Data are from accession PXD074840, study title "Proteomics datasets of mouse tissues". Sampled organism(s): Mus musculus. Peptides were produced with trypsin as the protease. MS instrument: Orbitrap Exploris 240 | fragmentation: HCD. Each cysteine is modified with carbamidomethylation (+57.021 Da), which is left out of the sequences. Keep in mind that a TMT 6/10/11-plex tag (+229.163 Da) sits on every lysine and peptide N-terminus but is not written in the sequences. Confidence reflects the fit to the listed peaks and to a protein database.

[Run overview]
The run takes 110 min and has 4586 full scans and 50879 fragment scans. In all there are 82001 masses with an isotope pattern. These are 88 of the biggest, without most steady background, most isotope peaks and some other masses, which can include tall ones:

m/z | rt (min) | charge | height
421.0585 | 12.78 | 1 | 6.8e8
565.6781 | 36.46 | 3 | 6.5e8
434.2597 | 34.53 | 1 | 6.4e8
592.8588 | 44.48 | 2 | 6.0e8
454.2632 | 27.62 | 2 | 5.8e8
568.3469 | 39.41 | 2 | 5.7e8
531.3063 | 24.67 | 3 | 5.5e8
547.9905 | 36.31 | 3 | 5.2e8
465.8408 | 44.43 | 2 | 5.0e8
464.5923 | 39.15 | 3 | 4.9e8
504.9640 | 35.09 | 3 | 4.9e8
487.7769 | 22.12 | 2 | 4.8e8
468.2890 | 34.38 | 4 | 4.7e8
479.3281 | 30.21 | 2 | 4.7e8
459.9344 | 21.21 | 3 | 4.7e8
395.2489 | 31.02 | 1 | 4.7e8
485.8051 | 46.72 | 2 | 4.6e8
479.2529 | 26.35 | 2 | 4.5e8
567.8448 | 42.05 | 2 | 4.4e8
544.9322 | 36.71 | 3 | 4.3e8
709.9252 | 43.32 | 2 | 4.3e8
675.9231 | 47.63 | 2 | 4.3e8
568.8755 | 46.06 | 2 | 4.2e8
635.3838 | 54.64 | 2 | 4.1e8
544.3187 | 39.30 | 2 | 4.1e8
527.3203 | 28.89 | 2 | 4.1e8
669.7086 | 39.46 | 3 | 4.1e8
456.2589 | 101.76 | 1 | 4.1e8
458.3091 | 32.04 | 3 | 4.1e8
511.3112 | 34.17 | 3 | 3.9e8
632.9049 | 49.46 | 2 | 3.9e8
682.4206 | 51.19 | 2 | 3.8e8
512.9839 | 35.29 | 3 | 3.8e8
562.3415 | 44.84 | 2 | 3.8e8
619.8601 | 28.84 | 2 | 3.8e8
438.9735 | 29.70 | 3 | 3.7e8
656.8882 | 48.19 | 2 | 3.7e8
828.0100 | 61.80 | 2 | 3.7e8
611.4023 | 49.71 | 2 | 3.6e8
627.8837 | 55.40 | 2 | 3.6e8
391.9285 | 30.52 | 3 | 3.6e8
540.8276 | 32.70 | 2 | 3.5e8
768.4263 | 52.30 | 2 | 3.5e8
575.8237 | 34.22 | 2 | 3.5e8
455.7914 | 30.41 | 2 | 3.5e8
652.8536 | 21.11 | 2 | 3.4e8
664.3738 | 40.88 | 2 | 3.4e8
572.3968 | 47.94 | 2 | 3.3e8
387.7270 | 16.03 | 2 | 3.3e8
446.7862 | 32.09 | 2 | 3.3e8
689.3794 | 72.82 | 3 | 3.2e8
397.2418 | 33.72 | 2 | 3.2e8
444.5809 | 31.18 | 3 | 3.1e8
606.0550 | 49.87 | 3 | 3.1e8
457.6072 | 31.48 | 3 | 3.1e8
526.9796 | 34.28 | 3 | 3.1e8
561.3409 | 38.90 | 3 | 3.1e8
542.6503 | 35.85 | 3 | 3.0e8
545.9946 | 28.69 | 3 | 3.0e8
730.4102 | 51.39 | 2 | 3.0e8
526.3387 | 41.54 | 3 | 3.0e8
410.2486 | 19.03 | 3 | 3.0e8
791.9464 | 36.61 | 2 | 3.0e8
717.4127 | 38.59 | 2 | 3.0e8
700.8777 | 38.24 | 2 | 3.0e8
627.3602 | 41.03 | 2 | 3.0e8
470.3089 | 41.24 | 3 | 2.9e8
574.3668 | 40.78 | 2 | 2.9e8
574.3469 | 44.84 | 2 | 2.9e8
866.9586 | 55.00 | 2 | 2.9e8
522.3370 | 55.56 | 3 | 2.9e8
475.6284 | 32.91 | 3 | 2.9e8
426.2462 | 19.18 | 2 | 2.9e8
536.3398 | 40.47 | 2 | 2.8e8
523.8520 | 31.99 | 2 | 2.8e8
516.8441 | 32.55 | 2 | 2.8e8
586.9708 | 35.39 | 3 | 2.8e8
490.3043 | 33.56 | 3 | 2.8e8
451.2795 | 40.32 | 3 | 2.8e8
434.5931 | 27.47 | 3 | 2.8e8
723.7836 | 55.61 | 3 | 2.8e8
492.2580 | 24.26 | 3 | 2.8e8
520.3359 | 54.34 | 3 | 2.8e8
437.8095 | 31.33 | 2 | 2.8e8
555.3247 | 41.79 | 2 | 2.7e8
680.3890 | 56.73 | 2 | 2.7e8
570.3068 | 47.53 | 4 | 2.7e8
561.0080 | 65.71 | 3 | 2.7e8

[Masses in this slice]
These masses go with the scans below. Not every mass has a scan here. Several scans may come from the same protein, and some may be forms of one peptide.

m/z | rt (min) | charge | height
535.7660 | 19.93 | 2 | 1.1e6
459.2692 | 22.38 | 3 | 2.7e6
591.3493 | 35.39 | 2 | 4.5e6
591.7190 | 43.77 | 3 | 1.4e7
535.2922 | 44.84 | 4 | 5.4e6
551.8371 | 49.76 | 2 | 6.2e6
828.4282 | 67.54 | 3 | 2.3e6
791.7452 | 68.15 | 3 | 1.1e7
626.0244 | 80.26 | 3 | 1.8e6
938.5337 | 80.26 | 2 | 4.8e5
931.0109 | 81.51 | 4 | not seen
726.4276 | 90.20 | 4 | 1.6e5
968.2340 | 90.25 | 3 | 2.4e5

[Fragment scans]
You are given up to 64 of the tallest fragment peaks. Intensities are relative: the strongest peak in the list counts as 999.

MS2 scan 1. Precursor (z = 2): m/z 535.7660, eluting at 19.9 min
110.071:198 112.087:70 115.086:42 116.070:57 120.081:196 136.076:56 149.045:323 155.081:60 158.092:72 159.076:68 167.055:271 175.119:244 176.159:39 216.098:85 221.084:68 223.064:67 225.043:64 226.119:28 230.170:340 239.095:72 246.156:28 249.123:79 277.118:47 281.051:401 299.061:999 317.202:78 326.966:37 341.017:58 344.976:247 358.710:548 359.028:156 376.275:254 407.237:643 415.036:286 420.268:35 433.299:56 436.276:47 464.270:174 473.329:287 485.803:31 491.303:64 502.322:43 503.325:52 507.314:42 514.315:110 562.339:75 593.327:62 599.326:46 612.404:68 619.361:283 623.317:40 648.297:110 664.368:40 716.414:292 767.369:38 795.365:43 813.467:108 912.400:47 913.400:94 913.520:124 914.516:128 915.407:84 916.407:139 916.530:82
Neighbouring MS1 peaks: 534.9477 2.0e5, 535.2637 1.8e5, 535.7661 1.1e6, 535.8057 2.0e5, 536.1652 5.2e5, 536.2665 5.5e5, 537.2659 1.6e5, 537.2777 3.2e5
Best hit: NCGSFTR (possible)
Protein: ATP-citrate synthase (Acly, Q91V92), if the peptide is right
Peak annotations:
m/z 112.09: imm. R-17
m/z 120.08: imm. F
m/z 158.09: y1-17
m/z 175.12: y1
m/z 230.17: whole tag
m/z 648.30: b4
m/z 767.37: a5
m/z 795.37: b5

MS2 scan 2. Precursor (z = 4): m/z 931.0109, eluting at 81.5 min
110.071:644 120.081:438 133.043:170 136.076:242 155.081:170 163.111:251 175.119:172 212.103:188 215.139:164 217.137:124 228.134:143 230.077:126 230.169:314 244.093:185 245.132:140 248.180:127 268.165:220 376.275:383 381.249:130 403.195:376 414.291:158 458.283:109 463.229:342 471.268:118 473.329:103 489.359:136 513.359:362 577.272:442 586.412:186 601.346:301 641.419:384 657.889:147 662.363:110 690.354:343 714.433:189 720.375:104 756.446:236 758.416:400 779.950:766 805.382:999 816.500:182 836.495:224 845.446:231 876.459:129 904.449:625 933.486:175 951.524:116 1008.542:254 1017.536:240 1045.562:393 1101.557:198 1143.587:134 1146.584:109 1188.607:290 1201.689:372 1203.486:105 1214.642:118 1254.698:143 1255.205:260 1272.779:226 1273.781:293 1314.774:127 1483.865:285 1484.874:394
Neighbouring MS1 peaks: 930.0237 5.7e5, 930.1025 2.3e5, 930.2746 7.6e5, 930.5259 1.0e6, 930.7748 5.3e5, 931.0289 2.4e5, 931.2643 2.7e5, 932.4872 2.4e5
Best hit: AIVQDQGCLPGLILFMDHPNPPVVHSALLALR (probable)
Protein: Armadillo repeat-containing protein 1 (Armc1, Q9D7A8)
Peak annotations:
m/z 110.07: imm. H
m/z 120.08: imm. F
m/z 133.04: imm. C(cam)
m/z 175.12: y1
m/z 230.17: whole tag
m/z 414.29: b2
m/z 513.36: b3
m/z 641.42: b4
m/z 756.45: b5
m/z 1101.56: b8
m/z 1214.64: b9
m/z 1272.78: y12
m/z 1273.78: y12+i
m/z 1483.87: y14
m/z 1484.87: y14+i

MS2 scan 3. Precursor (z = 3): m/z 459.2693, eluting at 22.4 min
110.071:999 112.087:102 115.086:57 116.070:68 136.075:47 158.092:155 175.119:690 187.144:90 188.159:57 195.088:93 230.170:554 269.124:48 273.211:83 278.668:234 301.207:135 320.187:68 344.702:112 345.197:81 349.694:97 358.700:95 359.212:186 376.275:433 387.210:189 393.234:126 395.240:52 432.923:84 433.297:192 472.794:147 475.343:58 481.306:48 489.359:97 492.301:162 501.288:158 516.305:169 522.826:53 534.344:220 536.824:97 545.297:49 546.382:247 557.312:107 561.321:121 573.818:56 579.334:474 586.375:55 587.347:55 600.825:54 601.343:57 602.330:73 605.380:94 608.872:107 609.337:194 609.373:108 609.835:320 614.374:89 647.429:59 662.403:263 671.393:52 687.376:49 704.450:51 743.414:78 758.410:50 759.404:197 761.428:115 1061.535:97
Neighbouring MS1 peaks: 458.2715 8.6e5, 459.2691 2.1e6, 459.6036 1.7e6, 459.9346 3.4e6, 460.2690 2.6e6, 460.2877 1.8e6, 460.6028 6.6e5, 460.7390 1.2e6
Best hit: DLEKQER (probable)
Protein: Hypoxia up-regulated protein 1 (Hyou1, Q9JKR6)
Peak annotations:
m/z 112.09: imm. R-17
m/z 158.09: y1-17
m/z 175.12: y1
m/z 230.17: whole tag
m/z 345.20: b1
m/z 395.24: y4^2
m/z 472.79: b4^2
m/z 516.31: y6^2
m/z 536.82: b5^2
m/z 601.34: b6^2

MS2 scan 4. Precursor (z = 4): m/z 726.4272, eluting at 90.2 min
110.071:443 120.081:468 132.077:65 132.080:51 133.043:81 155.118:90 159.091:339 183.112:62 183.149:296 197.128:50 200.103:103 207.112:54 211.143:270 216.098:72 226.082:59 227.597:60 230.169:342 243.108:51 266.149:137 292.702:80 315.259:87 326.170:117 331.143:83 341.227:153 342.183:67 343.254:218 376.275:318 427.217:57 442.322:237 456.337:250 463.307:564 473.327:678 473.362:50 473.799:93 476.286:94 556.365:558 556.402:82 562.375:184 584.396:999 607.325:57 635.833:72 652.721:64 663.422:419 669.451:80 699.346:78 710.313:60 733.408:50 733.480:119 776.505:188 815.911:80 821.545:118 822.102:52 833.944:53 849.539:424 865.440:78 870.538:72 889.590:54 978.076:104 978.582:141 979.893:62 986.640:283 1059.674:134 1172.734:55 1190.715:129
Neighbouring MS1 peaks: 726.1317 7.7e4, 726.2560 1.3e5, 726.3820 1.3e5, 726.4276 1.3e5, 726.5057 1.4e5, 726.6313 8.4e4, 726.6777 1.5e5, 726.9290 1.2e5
Best hit: LLQPPAPIMPLDTNWPLLTVSK (confident)
Protein: Coatomer subunit alpha (Copa, Q8CIE6)
Peak annotations:
m/z 159.09: imm. W
m/z 183.15: internal-PI-28
m/z 211.14: internal-PI
m/z 216.10: internal-TN
m/z 230.17: whole tag
m/z 266.15: internal-PPA
m/z 315.26: a1
m/z 326.17: internal-PLD
m/z 342.18: internal-PIM
m/z 343.25: b1
m/z 376.28: y1
m/z 427.22: internal-PLDT
m/z 456.34: b2
m/z 463.31: y2
m/z 476.29: internal-PPAPI
m/z 556.40: a3
m/z 562.38: y3
m/z 584.40: b3
m/z 607.33: internal-PPAPIM
m/z 663.42: y4
m/z 776.51: y5
m/z 821.55: a6
m/z 849.54: b6
m/z 889.59: y6
m/z 986.64: y7
m/z 1059.67: b8
m/z 1190.72: b9

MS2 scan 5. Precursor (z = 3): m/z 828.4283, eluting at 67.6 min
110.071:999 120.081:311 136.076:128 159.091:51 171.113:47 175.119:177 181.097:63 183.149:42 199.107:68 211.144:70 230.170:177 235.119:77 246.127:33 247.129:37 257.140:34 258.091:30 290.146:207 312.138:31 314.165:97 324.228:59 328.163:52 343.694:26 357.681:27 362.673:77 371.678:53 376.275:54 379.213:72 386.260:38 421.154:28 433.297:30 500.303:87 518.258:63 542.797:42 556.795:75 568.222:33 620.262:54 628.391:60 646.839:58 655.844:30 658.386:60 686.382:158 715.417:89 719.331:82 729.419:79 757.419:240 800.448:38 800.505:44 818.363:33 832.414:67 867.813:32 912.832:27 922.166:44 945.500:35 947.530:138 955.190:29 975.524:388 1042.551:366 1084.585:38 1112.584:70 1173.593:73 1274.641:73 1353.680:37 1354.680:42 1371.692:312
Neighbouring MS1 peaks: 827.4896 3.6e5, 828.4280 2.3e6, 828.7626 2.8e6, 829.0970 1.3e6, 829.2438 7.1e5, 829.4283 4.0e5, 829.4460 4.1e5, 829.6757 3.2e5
Best hit: GVNWAAFHPTMPLIVSGADDR (confident)
Protein: Coatomer subunit alpha (Copa, Q8CIE6)
Peak annotations:
m/z 110.07: imm. H
m/z 120.08: imm. F
m/z 159.09: imm. W
m/z 171.11: internal-PT-28
m/z 175.12: y1
m/z 181.10: internal-PT-18
m/z 183.15: internal-PL-28
m/z 199.11: internal-PT
m/z 211.14: internal-PL
m/z 230.17: whole tag
m/z 235.12: internal-HP
m/z 290.15: y2
m/z 324.23: internal-PLI
m/z 386.26: b2
m/z 500.30: b3
m/z 556.80: b8^2
m/z 620.26: y6
m/z 646.84: b10-18^2
m/z 655.84: b10^2
m/z 658.39: a4
m/z 686.38: b4
m/z 719.33: y7
m/z 729.42: a5
m/z 757.42: b5
m/z 832.41: y8
m/z 945.50: y9
m/z 947.53: a7
m/z 975.52: b7
m/z 1042.55: y10
m/z 1084.59: a8
m/z 1112.58: b8
m/z 1173.59: y11
m/z 1274.64: y12
m/z 1353.68: y13-18
m/z 1354.68: y13-18+i
m/z 1371.69: y13

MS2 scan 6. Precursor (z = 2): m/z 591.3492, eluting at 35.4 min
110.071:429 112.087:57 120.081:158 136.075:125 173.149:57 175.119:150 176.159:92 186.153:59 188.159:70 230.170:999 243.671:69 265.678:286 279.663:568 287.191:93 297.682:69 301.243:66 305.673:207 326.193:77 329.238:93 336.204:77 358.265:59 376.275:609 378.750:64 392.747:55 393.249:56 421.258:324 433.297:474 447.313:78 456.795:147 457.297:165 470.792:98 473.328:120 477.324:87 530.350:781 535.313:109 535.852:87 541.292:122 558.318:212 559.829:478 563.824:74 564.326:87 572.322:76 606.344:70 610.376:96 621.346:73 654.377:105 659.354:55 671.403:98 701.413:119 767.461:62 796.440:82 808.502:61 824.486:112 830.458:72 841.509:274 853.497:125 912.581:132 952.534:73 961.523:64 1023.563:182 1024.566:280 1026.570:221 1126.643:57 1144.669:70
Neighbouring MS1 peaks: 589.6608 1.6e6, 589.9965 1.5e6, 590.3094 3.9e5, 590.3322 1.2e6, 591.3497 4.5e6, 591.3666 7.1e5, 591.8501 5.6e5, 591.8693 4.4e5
Best hit: GVGESFK (probable)
Protein: Hypoxia up-regulated protein 1 (Hyou1, Q9JKR6)
Peak annotations:
m/z 120.08: imm. F
m/z 230.17: whole tag
m/z 287.19: b1
m/z 358.27: a2
m/z 376.28: y1
m/z 572.32: b4
m/z 610.38: y3
m/z 659.35: b5
m/z 796.44: y5

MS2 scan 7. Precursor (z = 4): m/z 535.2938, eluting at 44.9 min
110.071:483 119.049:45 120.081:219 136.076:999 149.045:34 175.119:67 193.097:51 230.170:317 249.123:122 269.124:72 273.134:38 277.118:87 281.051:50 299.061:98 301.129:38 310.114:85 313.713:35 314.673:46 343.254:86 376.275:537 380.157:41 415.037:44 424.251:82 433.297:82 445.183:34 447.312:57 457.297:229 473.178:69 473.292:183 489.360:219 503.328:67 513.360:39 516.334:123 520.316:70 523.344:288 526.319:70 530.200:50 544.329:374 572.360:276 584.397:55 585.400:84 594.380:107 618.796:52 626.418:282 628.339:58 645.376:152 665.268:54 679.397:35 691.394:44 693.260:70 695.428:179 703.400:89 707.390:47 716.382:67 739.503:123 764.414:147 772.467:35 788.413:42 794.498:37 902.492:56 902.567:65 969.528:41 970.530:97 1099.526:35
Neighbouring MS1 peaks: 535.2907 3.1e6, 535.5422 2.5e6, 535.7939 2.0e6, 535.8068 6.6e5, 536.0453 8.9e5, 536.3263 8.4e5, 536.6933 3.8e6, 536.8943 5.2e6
Best hit: INSYGYGDHYIHIK (confident)
Protein: DnaJ homolog subfamily A member 3, mitochondrial (Dnaja3, Q99M87)
Peak annotations:
m/z 110.07: imm. H
m/z 136.08: imm. Y
m/z 230.17: whole tag
m/z 273.13: internal-HY-28
m/z 301.13: internal-HY
m/z 310.11: internal-GDH
m/z 313.71: y3^2
m/z 343.25: b1
m/z 376.28: y1
m/z 457.30: b2
m/z 473.18: internal-YGDH
m/z 489.36: y2
m/z 516.33: a3
m/z 520.32: y6^2
m/z 526.32: b3-18
m/z 544.33: b3
m/z 618.80: b9^2
m/z 626.42: y3
m/z 679.40: a4
m/z 707.39: b4
m/z 716.38: y10^2
m/z 739.50: y4
m/z 764.41: b5
m/z 902.57: y5
m/z 1099.53: b8

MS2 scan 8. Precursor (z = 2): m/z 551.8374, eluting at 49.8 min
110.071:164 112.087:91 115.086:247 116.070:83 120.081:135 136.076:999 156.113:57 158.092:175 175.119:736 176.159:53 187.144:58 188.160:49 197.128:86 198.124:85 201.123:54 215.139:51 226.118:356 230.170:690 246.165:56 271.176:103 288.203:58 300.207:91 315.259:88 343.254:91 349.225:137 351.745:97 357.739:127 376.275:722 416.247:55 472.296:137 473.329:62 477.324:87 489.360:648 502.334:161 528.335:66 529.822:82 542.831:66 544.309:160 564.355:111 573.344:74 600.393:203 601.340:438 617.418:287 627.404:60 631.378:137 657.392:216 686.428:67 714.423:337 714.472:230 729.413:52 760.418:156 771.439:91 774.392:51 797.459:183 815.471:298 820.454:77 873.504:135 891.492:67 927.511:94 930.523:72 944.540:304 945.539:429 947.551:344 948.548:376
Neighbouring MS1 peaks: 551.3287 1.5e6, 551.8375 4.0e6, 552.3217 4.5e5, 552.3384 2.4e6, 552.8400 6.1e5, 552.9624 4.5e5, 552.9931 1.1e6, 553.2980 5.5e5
Best hit: LEELTLR (confident)
Protein: Hypoxia up-regulated protein 1 (Hyou1, Q9JKR6)
Peak annotations:
m/z 112.09: imm. R-17
m/z 158.09: y1-17
m/z 175.12: y1
m/z 230.17: whole tag
m/z 271.18: y2-17
m/z 288.20: y2
m/z 315.26: a1
m/z 343.25: b1
m/z 472.30: b2
m/z 502.33: y4
m/z 542.83: p-18^2
m/z 573.34: a3
m/z 601.34: b3
m/z 631.38: y5
m/z 686.43: a4
m/z 714.42: b4
m/z 760.42: y6
m/z 797.46: b5-18
m/z 815.47: b5

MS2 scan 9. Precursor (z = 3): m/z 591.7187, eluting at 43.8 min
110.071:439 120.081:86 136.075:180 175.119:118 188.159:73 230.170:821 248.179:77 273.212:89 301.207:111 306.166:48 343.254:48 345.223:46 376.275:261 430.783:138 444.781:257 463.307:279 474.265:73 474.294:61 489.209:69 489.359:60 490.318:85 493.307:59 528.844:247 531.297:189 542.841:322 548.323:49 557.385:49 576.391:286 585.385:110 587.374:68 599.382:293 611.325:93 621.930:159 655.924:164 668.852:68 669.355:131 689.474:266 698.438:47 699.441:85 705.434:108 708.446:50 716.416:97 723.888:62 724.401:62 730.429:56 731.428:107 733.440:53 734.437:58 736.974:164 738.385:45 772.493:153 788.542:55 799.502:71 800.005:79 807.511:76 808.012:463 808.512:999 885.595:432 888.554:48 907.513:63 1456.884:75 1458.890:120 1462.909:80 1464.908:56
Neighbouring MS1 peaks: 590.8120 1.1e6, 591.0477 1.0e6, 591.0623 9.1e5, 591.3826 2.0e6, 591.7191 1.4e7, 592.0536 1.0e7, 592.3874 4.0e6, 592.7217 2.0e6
Best hit: ATEKPVLLSK (confident)
Protein: Hypoxia up-regulated protein 1 (Hyou1, Q9JKR6)
Peak annotations:
m/z 230.17: whole tag
m/z 273.21: a1
m/z 301.21: b1
m/z 376.28: y1
m/z 444.78: b4^2
m/z 463.31: y2
m/z 493.31: b5^2
m/z 531.30: b3
m/z 542.84: b6^2
m/z 576.39: y3
m/z 599.38: b7^2
m/z 621.93: y7^2
m/z 655.92: b8^2
m/z 689.47: y4
m/z 699.44: b9^2
m/z 736.97: y9^2
m/z 788.54: y5
m/z 885.60: y6
m/z 888.55: b4

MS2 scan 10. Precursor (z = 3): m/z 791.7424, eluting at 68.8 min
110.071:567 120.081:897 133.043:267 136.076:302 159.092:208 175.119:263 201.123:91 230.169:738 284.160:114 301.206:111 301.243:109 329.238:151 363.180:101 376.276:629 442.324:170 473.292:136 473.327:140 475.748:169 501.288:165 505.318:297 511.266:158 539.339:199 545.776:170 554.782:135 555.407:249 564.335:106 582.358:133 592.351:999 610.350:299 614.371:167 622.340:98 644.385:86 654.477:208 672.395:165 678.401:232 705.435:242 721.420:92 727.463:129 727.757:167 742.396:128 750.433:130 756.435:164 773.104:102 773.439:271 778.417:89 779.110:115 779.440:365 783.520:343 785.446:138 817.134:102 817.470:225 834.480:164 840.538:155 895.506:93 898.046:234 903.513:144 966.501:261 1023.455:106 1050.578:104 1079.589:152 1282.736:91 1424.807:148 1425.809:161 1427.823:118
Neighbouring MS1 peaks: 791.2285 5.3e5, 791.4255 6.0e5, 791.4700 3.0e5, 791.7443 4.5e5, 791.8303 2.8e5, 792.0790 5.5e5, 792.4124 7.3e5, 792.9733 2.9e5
Best hit: VGSHPEGGASWLSTAANFLSR (confident)
Protein: Armadillo repeat-containing protein 1 (Armc1, Q9D7A8)
Peak annotations:
m/z 110.07: imm. H
m/z 120.08: imm. F
m/z 159.09: imm. W
m/z 175.12: y1
m/z 230.17: whole tag
m/z 301.24: a1
m/z 329.24: b1
m/z 473.29: b3
m/z 475.75: b8^2
m/z 511.27: b9^2
m/z 545.78: b10-18^2
m/z 554.78: b10^2
m/z 582.36: a4
m/z 610.35: b4
m/z 778.42: y7
m/z 966.50: y9
m/z 1079.59: y10
Probably co-isolated: VLIVEPEGIKQEHTFSSLFCASDAEISEK (5+, m/z 791.03): y1 376.28, b2 442.32, y2 505.32, b3 555.41, y3 592.35, b4 654.48, y4 705.44, b5 783.52, y5 834.48

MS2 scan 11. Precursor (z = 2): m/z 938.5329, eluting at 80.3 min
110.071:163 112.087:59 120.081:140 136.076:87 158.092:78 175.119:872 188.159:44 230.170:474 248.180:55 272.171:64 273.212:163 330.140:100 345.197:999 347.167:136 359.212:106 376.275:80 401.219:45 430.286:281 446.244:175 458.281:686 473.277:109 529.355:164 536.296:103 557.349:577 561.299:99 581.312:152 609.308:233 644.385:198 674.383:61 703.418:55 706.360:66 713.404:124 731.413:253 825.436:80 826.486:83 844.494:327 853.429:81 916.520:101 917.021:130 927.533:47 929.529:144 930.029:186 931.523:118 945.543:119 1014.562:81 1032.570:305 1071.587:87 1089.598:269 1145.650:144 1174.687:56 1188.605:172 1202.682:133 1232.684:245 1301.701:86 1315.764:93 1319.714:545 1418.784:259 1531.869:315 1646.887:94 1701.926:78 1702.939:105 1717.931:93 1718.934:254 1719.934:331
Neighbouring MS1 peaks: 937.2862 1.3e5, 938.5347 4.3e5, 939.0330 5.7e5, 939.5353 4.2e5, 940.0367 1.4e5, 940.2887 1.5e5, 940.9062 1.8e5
Best hit: DLVSSLTSGLLTIGDR (confident)
Protein: ATP-citrate synthase (Acly, Q91V92)
Peak annotations:
m/z 112.09: imm. R-17
m/z 158.09: y1-17
m/z 175.12: y1
m/z 230.17: whole tag
m/z 330.14: y3-17
m/z 345.20: b1
m/z 347.17: y3
m/z 430.29: a2
m/z 458.28: b2
m/z 529.36: a3
m/z 557.35: b3
m/z 561.30: y5
m/z 644.39: b4
m/z 674.38: y6
m/z 703.42: a5
m/z 713.40: b5-18
m/z 731.41: b5
m/z 826.49: b6-18
m/z 844.49: b6
m/z 927.53: b7-18
m/z 929.53: p-18^2
m/z 930.03: p-18^2+i
m/z 931.52: y9
m/z 945.54: b7
m/z 1014.56: b8-18
m/z 1032.57: b8
m/z 1071.59: b9-18
m/z 1089.60: b9
m/z 1145.65: y11
m/z 1174.69: a10
m/z 1202.68: b10
m/z 1232.68: y12
m/z 1301.70: y13-18
m/z 1315.76: b11
m/z 1319.71: y13
m/z 1418.78: y14
m/z 1531.87: y15

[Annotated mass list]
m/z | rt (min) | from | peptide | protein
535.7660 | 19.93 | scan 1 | NCGSFTR (only a guess) | Acly, if the peptide is right
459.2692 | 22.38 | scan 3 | DLEKQER | Hyou1
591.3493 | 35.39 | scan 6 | GVGESFK | Hyou1
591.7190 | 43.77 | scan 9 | ATEKPVLLSK | Hyou1
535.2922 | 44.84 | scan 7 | INSYGYGDHYIHIK | Dnaja3
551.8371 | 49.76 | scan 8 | LEELTLR | Hyou1
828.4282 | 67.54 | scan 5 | GVNWAAFHPTMPLIVSGADDR | Copa
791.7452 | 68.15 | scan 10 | VGSHPEGGASWLSTAANFLSR | Armc1
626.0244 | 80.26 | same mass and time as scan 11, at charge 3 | DLVSSLTSGLLTIGDR | Acly
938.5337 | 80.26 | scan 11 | DLVSSLTSGLLTIGDR | Acly
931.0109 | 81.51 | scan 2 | AIVQDQGCLPGLILFMDHPNPPVVHSALLALR | Armc1
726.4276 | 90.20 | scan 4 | LLQPPAPIMPLDTNWPLLTVSK | Copa
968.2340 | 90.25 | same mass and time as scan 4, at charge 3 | LLQPPAPIMPLDTNWPLLTVSK | Copa

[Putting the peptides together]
- Scans 2 and 10: 2 peptides of Armadillo repeat-containing protein 1 (Armc1, Q9D7A8). These scans cover residues 33-64 and 258-278 of its 282 residues.
- Scans 3, 6, 8 and 9: 4 peptides of Hypoxia up-regulated protein 1 (Hyou1, Q9JKR6). These scans cover residues 523-529, 723-736 and 880-889 of its 999 residues.
- Scans 4 and 5: 2 peptides of Coatomer subunit alpha (Copa, Q8CIE6). These scans cover residues 207-227 and 794-815 of its 1224 residues.